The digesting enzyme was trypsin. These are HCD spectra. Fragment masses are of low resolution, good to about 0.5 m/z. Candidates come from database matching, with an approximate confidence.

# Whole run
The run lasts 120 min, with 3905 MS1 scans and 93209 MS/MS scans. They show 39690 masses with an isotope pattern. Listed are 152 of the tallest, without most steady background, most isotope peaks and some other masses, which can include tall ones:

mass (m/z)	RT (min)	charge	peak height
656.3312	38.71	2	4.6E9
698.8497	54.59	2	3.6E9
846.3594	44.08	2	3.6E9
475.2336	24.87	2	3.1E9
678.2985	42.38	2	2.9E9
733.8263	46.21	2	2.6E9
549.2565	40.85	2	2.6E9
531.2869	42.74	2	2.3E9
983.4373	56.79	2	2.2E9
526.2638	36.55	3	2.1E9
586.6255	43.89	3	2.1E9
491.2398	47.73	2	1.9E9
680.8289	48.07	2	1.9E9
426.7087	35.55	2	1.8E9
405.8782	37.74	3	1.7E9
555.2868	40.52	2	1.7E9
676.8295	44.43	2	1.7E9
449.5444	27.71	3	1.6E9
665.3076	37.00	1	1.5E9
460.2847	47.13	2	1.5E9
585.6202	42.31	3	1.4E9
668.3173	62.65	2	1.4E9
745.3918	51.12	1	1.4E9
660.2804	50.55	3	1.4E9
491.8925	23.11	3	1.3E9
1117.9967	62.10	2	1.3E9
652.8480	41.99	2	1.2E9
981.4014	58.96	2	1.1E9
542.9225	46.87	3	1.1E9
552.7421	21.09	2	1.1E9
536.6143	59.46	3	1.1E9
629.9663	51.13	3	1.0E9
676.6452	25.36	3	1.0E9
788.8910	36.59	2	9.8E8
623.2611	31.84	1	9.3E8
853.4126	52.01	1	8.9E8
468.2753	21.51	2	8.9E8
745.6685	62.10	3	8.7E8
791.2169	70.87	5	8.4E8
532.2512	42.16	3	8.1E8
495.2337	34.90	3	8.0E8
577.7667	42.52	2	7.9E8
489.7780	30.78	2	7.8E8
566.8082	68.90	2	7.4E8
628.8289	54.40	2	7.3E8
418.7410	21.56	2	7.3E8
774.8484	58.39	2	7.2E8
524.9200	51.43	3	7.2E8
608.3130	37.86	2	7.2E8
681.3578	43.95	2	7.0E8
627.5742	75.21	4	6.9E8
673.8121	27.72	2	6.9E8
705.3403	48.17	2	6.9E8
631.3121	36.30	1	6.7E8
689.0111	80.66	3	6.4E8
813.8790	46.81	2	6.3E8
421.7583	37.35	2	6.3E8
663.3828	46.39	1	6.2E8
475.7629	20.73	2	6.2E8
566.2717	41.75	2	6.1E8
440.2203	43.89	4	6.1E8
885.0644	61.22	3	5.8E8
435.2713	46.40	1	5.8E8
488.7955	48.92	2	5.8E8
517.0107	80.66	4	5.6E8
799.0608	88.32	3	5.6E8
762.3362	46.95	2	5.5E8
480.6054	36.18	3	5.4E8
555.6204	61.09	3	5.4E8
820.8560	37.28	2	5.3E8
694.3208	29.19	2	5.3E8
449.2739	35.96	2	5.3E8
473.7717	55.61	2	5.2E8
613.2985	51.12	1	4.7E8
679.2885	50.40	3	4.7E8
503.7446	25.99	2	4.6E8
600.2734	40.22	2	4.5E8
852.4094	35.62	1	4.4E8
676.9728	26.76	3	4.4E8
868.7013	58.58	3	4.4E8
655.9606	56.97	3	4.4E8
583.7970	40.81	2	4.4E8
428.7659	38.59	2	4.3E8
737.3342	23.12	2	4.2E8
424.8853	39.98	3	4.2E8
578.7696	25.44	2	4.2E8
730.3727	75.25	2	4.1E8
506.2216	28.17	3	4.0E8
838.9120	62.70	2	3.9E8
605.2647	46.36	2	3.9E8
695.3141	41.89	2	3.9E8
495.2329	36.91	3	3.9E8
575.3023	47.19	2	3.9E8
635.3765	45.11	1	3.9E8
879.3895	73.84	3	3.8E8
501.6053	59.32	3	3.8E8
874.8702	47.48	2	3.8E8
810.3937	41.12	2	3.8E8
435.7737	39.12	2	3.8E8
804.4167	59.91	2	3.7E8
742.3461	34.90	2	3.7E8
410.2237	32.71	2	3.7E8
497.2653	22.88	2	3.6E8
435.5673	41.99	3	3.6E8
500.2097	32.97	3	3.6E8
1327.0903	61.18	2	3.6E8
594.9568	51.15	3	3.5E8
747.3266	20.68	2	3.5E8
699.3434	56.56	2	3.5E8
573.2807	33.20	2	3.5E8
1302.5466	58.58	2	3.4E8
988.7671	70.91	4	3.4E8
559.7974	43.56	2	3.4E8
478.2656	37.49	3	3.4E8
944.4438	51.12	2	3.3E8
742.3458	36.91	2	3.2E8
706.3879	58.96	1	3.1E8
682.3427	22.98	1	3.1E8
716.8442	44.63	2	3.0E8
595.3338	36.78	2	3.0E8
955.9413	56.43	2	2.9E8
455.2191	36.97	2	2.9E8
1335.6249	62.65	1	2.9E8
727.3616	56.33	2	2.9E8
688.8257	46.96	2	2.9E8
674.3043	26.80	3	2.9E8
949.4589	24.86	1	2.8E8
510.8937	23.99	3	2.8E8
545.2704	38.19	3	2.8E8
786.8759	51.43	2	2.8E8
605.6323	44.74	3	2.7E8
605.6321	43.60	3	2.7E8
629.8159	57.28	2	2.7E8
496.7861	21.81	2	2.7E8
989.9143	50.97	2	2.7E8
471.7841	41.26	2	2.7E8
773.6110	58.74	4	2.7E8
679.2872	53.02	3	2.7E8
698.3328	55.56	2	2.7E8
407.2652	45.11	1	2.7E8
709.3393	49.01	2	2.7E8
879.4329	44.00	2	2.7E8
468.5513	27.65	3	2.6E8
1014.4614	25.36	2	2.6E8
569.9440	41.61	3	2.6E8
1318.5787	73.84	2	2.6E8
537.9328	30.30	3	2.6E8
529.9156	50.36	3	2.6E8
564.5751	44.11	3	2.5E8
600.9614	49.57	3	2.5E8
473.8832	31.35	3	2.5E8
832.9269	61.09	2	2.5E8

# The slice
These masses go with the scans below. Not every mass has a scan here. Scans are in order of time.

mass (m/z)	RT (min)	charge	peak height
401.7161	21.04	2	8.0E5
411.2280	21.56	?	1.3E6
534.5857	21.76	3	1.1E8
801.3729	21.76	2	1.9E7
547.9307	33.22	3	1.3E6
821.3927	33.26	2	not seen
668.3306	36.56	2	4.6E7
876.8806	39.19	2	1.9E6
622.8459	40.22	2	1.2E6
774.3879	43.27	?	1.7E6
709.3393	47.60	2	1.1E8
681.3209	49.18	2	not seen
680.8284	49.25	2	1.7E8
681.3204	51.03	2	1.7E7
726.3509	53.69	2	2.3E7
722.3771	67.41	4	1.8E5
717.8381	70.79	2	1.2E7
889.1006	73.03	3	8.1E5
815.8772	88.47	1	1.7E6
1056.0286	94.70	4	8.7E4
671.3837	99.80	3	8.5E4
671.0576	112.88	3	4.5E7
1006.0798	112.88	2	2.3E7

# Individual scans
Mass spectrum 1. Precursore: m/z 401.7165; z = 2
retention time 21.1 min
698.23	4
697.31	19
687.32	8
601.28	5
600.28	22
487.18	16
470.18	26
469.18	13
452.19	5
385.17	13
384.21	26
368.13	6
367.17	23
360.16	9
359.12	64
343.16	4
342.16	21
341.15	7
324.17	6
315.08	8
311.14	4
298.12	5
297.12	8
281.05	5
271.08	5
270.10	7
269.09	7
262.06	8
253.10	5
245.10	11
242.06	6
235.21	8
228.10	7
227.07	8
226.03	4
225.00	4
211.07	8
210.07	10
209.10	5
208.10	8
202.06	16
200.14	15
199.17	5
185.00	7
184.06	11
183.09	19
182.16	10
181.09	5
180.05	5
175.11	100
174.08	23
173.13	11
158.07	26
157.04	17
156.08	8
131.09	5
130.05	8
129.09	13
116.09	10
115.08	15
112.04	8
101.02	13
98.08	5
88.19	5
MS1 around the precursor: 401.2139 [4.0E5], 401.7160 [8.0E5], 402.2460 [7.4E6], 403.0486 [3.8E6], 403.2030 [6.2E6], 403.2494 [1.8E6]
Marked peaks: 175.11 is y1, 262.06 is y2, 359.12 is y3, 487.18 is y4, 600.28 is y5, 687.32 is y6, 202.06 is b2, 315.08 is b3, 157.04 is y1-H2O, 158.07 is y1-NH3, 245.10 is y2-NH3, 341.15 is y3-H2O, 342.16 is y3-NH3, 469.18 is y4-H2O, 470.18 is y4-NH3, 297.12 is b3-H2O, 174.08 is a2, 360.16 is y3 isotope, 601.28 is y5 isotope
Match: NSLQPSR isolated at M+1 (99%)

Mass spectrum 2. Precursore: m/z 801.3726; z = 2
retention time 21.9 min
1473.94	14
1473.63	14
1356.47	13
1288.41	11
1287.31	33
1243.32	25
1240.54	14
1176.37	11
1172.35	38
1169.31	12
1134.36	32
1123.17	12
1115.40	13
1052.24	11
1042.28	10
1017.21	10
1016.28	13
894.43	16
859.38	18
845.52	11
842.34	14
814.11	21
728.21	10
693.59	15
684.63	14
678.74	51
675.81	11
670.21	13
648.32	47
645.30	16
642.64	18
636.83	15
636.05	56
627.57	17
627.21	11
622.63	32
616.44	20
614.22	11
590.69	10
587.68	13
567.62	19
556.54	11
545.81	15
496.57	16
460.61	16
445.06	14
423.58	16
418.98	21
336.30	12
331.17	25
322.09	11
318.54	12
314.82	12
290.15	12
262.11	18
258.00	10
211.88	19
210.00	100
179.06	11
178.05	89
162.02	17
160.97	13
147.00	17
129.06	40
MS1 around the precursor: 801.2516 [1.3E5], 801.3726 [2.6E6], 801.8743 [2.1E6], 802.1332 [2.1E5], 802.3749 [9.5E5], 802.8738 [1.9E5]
Marked peaks: 147.00 is y1, 331.17 is y3, 894.43 is y7, 1172.35 is y9, 1287.31 is y10, 1473.63 is y12, 1134.36 is b9, 567.62 is b9++, 636.05 is b10++, 129.06 is y1-H2O, 1356.47 is a11, 728.21 is b12++ or y12-H2O++, 1288.41 is y10 isotope
Match: KSVDDYHEC(cam)HLAK (99%)

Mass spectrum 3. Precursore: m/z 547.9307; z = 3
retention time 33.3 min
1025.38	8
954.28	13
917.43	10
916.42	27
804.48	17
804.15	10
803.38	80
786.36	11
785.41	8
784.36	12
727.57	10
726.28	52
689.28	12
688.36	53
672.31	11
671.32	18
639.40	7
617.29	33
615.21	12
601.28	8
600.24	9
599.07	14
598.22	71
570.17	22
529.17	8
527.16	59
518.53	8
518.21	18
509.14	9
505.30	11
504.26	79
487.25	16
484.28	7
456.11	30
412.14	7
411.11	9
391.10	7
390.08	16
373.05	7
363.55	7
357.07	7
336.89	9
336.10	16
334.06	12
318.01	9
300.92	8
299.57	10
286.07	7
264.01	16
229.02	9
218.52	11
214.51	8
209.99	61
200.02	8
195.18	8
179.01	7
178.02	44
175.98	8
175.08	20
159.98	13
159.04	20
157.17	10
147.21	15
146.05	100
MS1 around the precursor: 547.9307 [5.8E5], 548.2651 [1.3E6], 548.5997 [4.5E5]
Marked peaks: 175.08 is y1, 390.08 is y3, 504.26 is y4, 617.29 is y5, 688.36 is y6, 803.38 is y7, 916.42 is y8, 195.18 is b2, 456.11 is b4, 527.16 is b5, 264.01 is b5++, 598.22 is b6, 299.57 is b6++, 726.28 is b7, 363.55 is b7++, 954.28 is b9, 1025.38 is b10, 286.07 is y2-NH3, 373.05 is y3-NH3, 671.32 is y6-NH3, 786.36 is y7-NH3, 509.14 is b5-H2O, 411.11 is b8-H2O++, 570.17 is a6 or b11++, 505.30 is y4 isotope, 599.07 is b6 isotope, 689.28 is y6 isotope, 917.43 is y8 isotope
Match: HGTC(cam)AAQLDALNSQR (99%)

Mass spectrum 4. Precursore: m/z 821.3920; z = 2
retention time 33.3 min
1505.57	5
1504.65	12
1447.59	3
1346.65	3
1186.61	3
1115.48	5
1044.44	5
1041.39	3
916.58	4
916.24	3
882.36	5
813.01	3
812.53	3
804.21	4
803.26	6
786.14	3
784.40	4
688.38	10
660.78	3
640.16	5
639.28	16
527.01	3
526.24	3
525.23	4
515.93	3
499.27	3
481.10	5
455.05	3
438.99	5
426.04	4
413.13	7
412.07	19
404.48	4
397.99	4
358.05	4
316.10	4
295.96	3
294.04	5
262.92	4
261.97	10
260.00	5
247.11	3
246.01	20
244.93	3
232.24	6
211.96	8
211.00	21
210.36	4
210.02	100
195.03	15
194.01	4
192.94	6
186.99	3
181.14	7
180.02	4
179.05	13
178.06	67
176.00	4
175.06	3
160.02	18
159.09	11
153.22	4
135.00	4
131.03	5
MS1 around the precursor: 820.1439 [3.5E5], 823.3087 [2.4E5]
The same neutral mass as scan 3, in a different charge state and at about the same time. Shared peaks include that scan's b2, y1, y6 and y7.
Marked peaks: 175.06 is y1, 688.38 is y6, 803.26 is y7, 1044.44 is y9, 1115.48 is y10, 1186.61 is y11, 1346.65 is y12, 1447.59 is y13, 1504.65 is y14, 195.03 is b2, 295.96 is b3, 499.27 is a5, 1505.57 is y14 isotope
Match: HGTC(cam)AAQLDALNSQR (90%)

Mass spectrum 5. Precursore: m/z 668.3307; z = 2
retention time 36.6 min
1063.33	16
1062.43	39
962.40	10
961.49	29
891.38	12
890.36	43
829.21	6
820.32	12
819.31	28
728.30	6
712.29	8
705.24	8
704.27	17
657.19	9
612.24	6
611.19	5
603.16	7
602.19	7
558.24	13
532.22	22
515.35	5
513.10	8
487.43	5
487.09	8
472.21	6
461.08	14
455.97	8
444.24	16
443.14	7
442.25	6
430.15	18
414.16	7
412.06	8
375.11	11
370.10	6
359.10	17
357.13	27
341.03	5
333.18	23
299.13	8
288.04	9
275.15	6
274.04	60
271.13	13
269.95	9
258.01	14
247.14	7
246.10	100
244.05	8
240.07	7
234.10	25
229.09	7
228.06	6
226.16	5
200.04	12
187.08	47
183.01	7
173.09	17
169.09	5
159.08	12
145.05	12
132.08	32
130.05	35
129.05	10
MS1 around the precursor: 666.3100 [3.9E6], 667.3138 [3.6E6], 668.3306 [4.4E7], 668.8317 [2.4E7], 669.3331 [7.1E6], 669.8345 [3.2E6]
Marked peaks: 234.10 is y2, 333.18 is y3, 461.08 is y4, 532.22 is y5, 704.27 is y7, 819.31 is y8, 890.36 is y9, 961.49 is y10, 1062.43 is y11, 274.04 is b2, 375.11 is b3, 129.05 is y1-H2O, 130.05 is y1-NH3, 443.14 is y4-H2O, 444.24 is y4-NH3, 357.13 is b3-H2O, 246.10 is a2, 159.08 is immonium W, 820.32 is y8 isotope, 891.38 is y9 isotope, 962.40 is y10 isotope, 1063.33 is y11 isotope
Match: SWTAADTAAQVSK (99%)

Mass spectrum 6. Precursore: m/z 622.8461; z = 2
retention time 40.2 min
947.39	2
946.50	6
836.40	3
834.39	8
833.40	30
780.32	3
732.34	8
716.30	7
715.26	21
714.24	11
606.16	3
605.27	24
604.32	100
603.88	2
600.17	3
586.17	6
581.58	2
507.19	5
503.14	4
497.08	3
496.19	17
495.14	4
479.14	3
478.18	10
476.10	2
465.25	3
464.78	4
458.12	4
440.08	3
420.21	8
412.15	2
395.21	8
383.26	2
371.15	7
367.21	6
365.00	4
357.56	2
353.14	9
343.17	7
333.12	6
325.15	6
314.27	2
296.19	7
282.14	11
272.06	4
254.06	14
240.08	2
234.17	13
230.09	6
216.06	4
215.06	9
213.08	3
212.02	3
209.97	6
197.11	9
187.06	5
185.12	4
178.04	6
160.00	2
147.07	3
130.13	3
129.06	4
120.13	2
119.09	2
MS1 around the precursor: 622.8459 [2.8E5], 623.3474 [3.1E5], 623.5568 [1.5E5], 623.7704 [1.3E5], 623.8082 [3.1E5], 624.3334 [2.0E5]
Marked peaks: 147.07 is y1, 234.17 is y2, 333.12 is y3, 420.21 is y4, 507.19 is y5, 604.32 is y6, 732.34 is y7, 833.40 is y8, 946.50 is y9, 412.15 is b4, 129.06 is y1-H2O, 715.26 is y7-NH3, 282.14 is b3-NH3, 395.21 is b4-NH3, 496.19 is b5-NH3, 497.08 is b5-NH3 isotope, 605.27 is y6 isotope, 716.30 is y7-NH3 isotope, 834.39 is y8 isotope, 947.39 is y9 isotope
Match: QAVLTQPSSVSK (99%)

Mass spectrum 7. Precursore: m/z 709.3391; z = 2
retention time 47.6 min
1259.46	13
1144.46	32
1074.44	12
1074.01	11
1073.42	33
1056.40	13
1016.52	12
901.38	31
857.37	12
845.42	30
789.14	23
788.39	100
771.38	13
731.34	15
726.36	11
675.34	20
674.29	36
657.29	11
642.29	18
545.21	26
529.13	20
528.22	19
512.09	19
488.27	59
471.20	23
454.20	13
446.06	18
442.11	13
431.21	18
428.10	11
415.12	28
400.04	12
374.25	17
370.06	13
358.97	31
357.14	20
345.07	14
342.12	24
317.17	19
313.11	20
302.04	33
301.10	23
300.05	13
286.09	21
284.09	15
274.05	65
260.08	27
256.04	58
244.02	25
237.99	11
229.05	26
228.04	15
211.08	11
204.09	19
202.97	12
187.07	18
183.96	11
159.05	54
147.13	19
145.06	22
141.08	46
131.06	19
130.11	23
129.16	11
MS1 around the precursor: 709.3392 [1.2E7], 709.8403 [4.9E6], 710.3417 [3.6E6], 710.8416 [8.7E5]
Marked peaks: 147.13 is y1, 260.08 is y2, 374.25 is y3, 488.27 is y4, 674.29 is y5, 788.39 is y6, 901.38 is y7, 1073.42 is y8, 1144.46 is y9, 1259.46 is y10, 274.05 is b3, 345.07 is b4, 357.14 is y3-NH3, 471.20 is y4-NH3, 657.29 is y5-NH3, 1056.40 is y8-NH3, 141.08 is b2-H2O, 256.04 is b3-H2O, 317.17 is a4, 675.34 is y5 isotope
Match: ASDAD(cam)LNWNNLK (75%)

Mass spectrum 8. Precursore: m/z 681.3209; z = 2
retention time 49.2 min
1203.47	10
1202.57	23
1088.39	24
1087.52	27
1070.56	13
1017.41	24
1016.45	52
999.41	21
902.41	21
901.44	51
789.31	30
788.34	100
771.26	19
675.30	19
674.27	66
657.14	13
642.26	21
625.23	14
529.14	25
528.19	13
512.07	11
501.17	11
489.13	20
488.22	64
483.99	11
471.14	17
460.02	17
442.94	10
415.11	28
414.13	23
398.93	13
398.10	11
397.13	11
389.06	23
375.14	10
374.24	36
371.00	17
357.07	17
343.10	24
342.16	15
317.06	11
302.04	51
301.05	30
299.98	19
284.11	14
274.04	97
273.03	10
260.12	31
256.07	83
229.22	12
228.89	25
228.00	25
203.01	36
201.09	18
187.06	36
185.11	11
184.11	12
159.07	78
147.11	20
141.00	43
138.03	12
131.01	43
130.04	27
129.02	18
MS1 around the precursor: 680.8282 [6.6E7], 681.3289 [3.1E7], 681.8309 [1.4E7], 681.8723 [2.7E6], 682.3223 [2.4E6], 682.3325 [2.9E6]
Marked peaks: 147.11 is y1, 260.12 is y2, 374.24 is y3, 488.22 is y4, 674.27 is y5, 789.31 is y6, 902.41 is y7, 1017.41 is y8, 1203.47 is y10, 274.04 is b3, 460.02 is b5, 129.02 is y1-H2O, 130.04 is y1-NH3, 999.41 is y8-H2O, 141.00 is b2-H2O, 256.07 is b3-H2O, 131.01 is a2, 317.06 is a4, 159.07 is immonium W, 375.14 is y3 isotope, 489.13 is y4 isotope, 675.30 is y5 isotope
Match: ASDADLN(deam)WNNLK (80%); else ASDADLNWN(deam)NLK (10%)

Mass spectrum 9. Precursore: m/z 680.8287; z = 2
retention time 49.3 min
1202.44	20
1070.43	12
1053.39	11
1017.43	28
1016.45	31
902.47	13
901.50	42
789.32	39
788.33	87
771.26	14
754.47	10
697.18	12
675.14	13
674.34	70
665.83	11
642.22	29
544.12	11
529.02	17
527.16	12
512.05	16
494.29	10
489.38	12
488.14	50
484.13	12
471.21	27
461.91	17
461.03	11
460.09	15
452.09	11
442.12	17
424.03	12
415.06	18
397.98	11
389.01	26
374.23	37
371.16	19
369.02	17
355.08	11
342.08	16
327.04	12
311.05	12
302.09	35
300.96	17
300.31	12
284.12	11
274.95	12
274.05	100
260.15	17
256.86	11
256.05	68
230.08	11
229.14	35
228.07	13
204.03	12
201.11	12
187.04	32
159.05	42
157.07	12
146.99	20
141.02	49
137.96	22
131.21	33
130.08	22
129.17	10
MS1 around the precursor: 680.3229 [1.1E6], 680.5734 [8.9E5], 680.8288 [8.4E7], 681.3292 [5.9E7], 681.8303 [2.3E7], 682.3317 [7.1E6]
Marked peaks: 146.99 is y1, 260.15 is y2, 374.23 is y3, 488.14 is y4, 674.34 is y5, 788.33 is y6, 901.50 is y7, 1016.45 is y8, 1202.44 is y10, 274.05 is b3, 460.09 is b5, 130.08 is y1-NH3, 471.21 is y4-NH3, 1070.43 is y9-NH3, 141.02 is b2-H2O, 256.05 is b3-H2O, 327.04 is b4-H2O, 442.12 is b5-H2O, 675.14 is y5 isotope, 789.32 is y6 isotope, 902.47 is y7 isotope
Match: ASDADLNWNNLK (99%)

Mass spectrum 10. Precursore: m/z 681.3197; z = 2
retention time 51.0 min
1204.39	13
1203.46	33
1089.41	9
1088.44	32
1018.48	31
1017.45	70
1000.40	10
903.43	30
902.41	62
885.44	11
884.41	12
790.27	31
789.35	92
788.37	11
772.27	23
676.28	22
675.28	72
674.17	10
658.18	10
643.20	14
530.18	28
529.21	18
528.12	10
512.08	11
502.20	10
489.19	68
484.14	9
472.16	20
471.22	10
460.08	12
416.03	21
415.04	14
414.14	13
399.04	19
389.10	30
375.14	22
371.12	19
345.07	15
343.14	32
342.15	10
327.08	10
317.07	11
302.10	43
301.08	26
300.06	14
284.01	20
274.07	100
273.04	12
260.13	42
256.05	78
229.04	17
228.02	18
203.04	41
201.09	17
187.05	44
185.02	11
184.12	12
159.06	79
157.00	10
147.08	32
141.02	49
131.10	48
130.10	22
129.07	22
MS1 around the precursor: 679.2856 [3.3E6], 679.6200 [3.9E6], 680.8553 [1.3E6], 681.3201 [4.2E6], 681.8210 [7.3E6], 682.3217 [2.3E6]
Compared with scan 9, this peptide measures about 0.98 Da heavier. Recurring here: scan 9's b3, b5, y1 and y2.
Marked peaks: 147.08 is y1, 260.13 is y2, 375.14 is y3, 489.19 is y4, 675.28 is y5, 789.35 is y6, 902.41 is y7, 1017.45 is y8, 1088.44 is y9, 1203.46 is y10, 274.07 is b3, 345.07 is b4, 460.08 is b5, 129.07 is y1-H2O, 130.10 is y1-NH3, 471.22 is y4-H2O, 472.16 is y4-NH3, 658.18 is y5-NH3, 772.27 is y6-NH3, 884.41 is y7-H2O, 1000.40 is y8-NH3, 141.02 is b2-H2O, 256.05 is b3-H2O, 327.08 is b4-H2O, 131.10 is a2, 317.07 is a4, 676.28 is y5 isotope, 790.27 is y6 isotope, 903.43 is y7 isotope, 1018.48 is y8 isotope, 1089.41 is y9 isotope, 1204.39 is y10 isotope
Match: ASDADLNWNN(deam)LK (98%)

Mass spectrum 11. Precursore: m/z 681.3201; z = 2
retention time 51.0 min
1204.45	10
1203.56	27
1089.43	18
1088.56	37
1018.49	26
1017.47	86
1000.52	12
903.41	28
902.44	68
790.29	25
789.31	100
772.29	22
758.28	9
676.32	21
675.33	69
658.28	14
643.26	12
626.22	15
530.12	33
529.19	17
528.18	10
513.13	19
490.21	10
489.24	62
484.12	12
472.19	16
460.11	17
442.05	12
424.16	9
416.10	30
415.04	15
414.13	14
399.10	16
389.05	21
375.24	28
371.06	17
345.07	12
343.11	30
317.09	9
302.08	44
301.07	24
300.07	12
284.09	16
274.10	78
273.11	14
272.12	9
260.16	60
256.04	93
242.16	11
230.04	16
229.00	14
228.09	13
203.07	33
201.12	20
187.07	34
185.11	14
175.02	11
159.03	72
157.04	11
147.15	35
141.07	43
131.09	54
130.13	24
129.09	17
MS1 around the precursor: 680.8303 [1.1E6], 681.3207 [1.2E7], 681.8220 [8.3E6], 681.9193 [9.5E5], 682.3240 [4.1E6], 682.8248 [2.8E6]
The same precursor as scan 10 and at about the same time. Shared peaks include that scan's y3, y4, y5, y6, y7, y8, y9 and y10.
Marked peaks: 147.15 is y1, 260.16 is y2, 375.24 is y3, 489.24 is y4, 675.33 is y5, 789.31 is y6, 902.44 is y7, 1017.47 is y8, 1088.56 is y9, 1203.56 is y10, 274.10 is b3, 345.07 is b4, 460.11 is b5, 129.09 is y1-H2O, 130.13 is y1-NH3, 242.16 is y2-H2O, 472.19 is y4-NH3, 658.28 is y5-NH3, 772.29 is y6-NH3, 141.07 is b2-H2O, 256.04 is b3-H2O, 442.05 is b5-H2O, 131.09 is a2, 317.09 is a4, 490.21 is y4 isotope, 676.32 is y5 isotope, 790.29 is y6 isotope, 903.41 is y7 isotope, 1018.49 is y8 isotope, 1089.43 is y9 isotope, 1204.45 is y10 isotope
Match: ASDADLNWNN(deam)LK (98%)

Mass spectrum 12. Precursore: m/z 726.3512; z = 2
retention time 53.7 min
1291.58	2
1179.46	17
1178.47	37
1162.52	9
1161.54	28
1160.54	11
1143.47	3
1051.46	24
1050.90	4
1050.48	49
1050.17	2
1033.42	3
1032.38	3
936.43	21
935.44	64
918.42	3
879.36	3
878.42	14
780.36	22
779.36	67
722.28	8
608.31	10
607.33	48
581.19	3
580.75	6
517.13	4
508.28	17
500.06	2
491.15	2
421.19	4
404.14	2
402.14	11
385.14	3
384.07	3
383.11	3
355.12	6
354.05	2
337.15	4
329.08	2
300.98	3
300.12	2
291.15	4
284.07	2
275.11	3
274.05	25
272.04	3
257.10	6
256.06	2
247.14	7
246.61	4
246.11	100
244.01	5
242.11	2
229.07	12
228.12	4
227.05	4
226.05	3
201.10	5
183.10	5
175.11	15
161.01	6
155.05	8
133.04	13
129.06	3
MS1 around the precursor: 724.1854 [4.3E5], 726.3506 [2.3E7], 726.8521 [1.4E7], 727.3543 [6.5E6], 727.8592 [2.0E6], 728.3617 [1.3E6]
Marked peaks: 175.11 is y1, 421.19 is y3, 508.28 is y4, 607.33 is y5, 722.28 is y6, 779.36 is y7, 878.42 is y8, 935.44 is y9, 1050.48 is y10, 1291.58 is y12, 402.14 is b3, 517.13 is b4, 404.14 is y3-NH3, 491.15 is y4-NH3, 918.42 is y9-NH3, 1032.38 is y10-H2O, 1033.42 is y10-NH3, 500.06 is b4-NH3, 133.04 is a1, 246.11 is a2, 274.05 is b2 or y2, 1160.54 is y11-H2O or b11-H2O, 1161.54 is y11-NH3 or b11-NH3, 1178.47 is y11 or b11, 608.31 is y5 isotope, 780.36 is y7 isotope, 879.36 is y8 isotope, 936.43 is y9 isotope
Match: C(cam)LQDGVGDVSFVR (99%)

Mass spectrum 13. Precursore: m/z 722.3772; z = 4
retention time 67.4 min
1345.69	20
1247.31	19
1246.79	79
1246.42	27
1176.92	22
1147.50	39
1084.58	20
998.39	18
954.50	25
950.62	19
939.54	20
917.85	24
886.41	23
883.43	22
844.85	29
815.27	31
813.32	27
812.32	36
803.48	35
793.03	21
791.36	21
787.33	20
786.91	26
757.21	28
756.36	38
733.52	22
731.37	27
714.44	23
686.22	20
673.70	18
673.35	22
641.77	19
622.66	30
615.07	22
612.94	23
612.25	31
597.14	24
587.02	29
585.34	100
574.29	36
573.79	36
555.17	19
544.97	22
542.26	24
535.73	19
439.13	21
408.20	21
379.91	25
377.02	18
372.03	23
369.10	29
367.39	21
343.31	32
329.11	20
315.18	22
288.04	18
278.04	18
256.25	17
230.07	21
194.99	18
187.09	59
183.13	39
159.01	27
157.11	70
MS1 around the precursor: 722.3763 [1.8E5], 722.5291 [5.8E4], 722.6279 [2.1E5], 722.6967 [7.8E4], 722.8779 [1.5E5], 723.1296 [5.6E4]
Marked peaks: 585.34 is y5, 883.43 is y8, 954.50 is y9, 542.26 is y10++, 1246.79 is y11, 1345.69 is y12, 673.35 is y12++, 786.91 is y15++, 844.85 is y16++, 815.27 is b8, 886.41 is b9, 686.22 is b14++, 369.10 is b4-NH3, 612.25 is b6-NH3, 157.11 is a2
Match: AISNNEADAVTLDGGLVYEAGLKPNNLK (90%)

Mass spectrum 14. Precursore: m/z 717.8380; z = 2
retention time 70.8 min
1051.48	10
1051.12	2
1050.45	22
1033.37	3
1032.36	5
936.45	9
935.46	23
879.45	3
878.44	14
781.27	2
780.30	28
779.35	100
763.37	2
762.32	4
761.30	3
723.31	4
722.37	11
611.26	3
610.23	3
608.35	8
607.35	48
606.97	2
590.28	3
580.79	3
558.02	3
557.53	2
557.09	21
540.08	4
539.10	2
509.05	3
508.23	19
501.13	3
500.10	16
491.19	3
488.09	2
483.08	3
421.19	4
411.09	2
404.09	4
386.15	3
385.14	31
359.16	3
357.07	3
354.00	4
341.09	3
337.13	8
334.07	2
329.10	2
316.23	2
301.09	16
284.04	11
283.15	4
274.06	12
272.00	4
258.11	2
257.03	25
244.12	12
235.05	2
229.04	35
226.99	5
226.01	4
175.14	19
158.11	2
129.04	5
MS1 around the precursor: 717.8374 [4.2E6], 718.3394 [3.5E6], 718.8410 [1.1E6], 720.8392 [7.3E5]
Against scan 12, the neutral mass is about 17.03 Da lighter. Shared peaks include scan 12's y3, y4, y5, y6, y7, y8, y9 and y10. Moved by the same mass: scan 12's b3 to 385.14, b4 to 500.10.
Marked peaks: 175.14 is y1, 421.19 is y3, 508.23 is y4, 607.35 is y5, 722.37 is y6, 779.35 is y7, 878.44 is y8, 935.46 is y9, 1050.45 is y10, 385.14 is b3, 500.10 is b4, 557.09 is b5, 158.11 is y1-NH3, 404.09 is y3-NH3, 491.19 is y4-NH3, 590.28 is y5-NH3, 761.30 is y7-H2O, 762.32 is y7-NH3, 483.08 is b4-NH3, 539.10 is b5-H2O, 540.08 is b5-NH3, 357.07 is a3, 257.03 is y2-NH3 or b2-NH3, 274.06 is b2 or y2, 386.15 is b3 isotope, 501.13 is b4 isotope, 509.05 is y4 isotope, 608.35 is y5 isotope, 723.31 is y6 isotope, 763.37 is y7-NH3 isotope, 780.30 is y7 isotope, 879.45 is y8 isotope, 936.45 is y9 isotope
Match: C(cam)LQ(-nh3)DGVGDVSFVR (60%)

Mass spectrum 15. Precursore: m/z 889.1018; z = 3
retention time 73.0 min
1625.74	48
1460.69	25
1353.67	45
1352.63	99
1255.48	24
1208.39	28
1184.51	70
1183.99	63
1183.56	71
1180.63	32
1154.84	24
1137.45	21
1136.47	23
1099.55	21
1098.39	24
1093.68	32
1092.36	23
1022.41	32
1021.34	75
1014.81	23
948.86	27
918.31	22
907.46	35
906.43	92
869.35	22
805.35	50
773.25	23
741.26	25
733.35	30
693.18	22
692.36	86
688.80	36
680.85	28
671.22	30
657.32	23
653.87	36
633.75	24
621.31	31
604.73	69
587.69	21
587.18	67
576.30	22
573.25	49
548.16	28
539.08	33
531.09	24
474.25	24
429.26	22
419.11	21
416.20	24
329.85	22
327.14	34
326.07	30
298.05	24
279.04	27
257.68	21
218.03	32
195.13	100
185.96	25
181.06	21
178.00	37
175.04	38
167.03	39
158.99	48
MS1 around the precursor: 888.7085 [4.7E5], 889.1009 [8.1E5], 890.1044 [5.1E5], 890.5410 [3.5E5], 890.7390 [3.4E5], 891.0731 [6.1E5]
Marked peaks: 175.04 is y1, 218.03 is y3++, 621.31 is y5, 692.36 is y6, 805.35 is y7, 906.43 is y8, 1021.34 is y9, 1184.51 is y10, 1255.48 is y11, 1352.63 is y12, 733.35 is y13++, 1625.74 is y14, 195.13 is b2, 657.32 is b12++, 741.26 is b14++, 1180.63 is b22-H2O++, 167.03 is a2, 693.18 is y6 isotope, 907.46 is y8 isotope, 1022.41 is y9 isotope, 1353.67 is y12 isotope
Match: GHGIYLGM(cam)PGC(cam)LPAYDTLAGEFIR (70%)

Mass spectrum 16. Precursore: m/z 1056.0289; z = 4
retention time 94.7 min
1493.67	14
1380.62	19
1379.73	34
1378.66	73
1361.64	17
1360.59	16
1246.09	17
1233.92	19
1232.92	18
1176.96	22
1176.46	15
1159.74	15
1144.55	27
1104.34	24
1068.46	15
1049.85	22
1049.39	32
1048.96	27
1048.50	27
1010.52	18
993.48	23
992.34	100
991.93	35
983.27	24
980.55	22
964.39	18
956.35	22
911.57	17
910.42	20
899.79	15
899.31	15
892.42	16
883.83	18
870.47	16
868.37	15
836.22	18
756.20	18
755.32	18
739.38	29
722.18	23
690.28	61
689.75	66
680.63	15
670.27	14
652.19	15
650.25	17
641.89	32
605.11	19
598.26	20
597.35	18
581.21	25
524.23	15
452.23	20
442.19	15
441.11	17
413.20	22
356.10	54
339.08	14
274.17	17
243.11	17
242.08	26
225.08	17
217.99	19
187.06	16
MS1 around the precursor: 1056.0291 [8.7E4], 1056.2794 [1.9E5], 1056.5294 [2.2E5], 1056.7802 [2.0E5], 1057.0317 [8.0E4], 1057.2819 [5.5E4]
Marked peaks: nothing assigned
Match: no reliable match

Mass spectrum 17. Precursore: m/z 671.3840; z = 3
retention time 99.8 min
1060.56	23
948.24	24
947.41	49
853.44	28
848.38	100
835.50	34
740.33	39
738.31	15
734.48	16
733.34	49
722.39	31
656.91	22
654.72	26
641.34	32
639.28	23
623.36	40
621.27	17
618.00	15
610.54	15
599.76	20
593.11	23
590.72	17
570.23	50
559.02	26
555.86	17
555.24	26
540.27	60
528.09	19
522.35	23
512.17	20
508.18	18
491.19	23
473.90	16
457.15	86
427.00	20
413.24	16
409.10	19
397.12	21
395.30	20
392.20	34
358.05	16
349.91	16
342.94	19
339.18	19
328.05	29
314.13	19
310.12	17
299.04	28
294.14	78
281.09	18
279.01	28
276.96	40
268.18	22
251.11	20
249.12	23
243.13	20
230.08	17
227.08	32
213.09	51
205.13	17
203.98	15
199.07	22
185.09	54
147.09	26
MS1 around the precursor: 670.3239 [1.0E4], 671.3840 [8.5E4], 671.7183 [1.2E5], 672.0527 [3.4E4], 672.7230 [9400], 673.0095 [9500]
Marked peaks: 147.09 is y1, 294.14 is y2, 457.15 is y3, 570.23 is y4, 733.34 is y5, 848.38 is y6, 947.41 is y7, 1060.56 is y8, 213.09 is b2, 314.13 is b3, 540.27 is b5, 641.34 is b6, 740.33 is b7, 853.44 is b8, 185.09 is a2, 722.39 is b13++ or b7-H2O, 734.48 is y5 isotope, 948.24 is y7 isotope
Match: VLTPETVLVLVN(deam)YIYFK (98%)

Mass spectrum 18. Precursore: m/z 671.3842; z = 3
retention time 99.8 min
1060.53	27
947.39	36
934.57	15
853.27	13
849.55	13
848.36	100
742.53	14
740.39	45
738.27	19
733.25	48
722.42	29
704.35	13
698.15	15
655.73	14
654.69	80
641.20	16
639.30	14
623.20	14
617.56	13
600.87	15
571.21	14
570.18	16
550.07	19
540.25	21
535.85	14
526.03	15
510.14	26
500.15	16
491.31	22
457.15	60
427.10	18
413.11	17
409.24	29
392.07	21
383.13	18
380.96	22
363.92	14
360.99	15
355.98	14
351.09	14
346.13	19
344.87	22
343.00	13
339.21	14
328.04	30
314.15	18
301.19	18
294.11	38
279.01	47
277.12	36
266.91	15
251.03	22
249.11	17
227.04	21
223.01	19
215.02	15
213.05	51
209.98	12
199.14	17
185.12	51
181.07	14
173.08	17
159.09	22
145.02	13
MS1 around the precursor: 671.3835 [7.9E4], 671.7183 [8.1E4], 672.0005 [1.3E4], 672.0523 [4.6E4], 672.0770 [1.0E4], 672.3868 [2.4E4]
Same precursor as scan 17 and at about the same time. Shared peaks include that scan's b7, y2, y3, y4, y5, y6, y7 and y8.
Marked peaks: 294.11 is y2, 457.15 is y3, 570.18 is y4, 733.25 is y5, 848.36 is y6, 947.39 is y7, 1060.53 is y8, 213.05 is b2, 314.15 is b3, 540.25 is b5, 641.20 is b6, 740.39 is b7, 427.10 is b8++, 277.12 is y2-NH3, 185.12 is a2, 849.55 is y6 isotope
Match: VLTPETVLVLVN(deam)YIYFK (99%)

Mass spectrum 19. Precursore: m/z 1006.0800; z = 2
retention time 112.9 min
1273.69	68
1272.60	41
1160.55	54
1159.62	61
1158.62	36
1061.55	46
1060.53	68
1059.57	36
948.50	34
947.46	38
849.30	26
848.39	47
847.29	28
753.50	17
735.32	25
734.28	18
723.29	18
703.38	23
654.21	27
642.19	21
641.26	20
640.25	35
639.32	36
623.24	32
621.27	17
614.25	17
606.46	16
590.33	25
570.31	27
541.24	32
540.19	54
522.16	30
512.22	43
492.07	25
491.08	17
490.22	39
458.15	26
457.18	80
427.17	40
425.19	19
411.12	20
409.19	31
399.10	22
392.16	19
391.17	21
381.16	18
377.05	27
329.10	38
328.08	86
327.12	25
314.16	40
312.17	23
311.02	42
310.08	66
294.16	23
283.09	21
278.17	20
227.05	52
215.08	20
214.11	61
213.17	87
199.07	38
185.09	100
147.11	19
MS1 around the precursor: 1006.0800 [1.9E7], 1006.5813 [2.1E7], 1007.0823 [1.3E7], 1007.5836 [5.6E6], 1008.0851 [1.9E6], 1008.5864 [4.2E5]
Against scan 17, the neutral mass is about 0.98 Da lighter. The peaks in common include scan 17's b2, b3, b5, b6, y1, y2, y3 and y4.
Marked peaks: 147.11 is y1, 294.16 is y2, 457.18 is y3, 570.31 is y4, 847.29 is y6, 1059.57 is y8, 1158.62 is y9, 213.17 is b2, 314.16 is b3, 411.12 is b4, 540.19 is b5, 641.26 is b6, 522.16 is b5-H2O, 623.24 is b6-H2O, 185.09 is a2, 512.22 is a5, 458.15 is y3 isotope
Match: VLTPETVLVLVNYIYFK (99%)

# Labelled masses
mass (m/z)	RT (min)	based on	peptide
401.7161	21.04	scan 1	NSLQPSR isolated at M+1
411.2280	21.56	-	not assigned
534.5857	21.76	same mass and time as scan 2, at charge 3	KSVDDYHEC(cam)HLAK
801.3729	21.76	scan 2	KSVDDYHEC(cam)HLAK
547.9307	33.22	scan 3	HGTC(cam)AAQLDALNSQR
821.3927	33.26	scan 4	HGTC(cam)AAQLDALNSQR
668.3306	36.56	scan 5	SWTAADTAAQVSK
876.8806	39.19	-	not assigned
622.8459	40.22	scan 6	QAVLTQPSSVSK
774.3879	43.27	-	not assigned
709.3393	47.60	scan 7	ASDAD(cam)LNWNNLK (uncertain)
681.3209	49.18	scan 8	ASDADLN(deam)WNNLK (site uncertain)
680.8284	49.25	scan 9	ASDADLNWNNLK
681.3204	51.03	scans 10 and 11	ASDADLNWNN(deam)LK
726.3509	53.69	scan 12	C(cam)LQDGVGDVSFVR
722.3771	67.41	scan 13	AISNNEADAVTLDGGLVYEAGLKPNNLK
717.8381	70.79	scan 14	C(cam)LQ(-nh3)DGVGDVSFVR (uncertain)
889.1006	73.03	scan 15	GHGIYLGM(cam)PGC(cam)LPAYDTLAGEFIR (uncertain)
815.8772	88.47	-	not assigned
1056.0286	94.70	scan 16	not assigned
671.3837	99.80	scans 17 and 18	VLTPETVLVLVN(deam)YIYFK
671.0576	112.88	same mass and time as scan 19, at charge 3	VLTPETVLVLVNYIYFK
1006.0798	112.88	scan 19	VLTPETVLVLVNYIYFK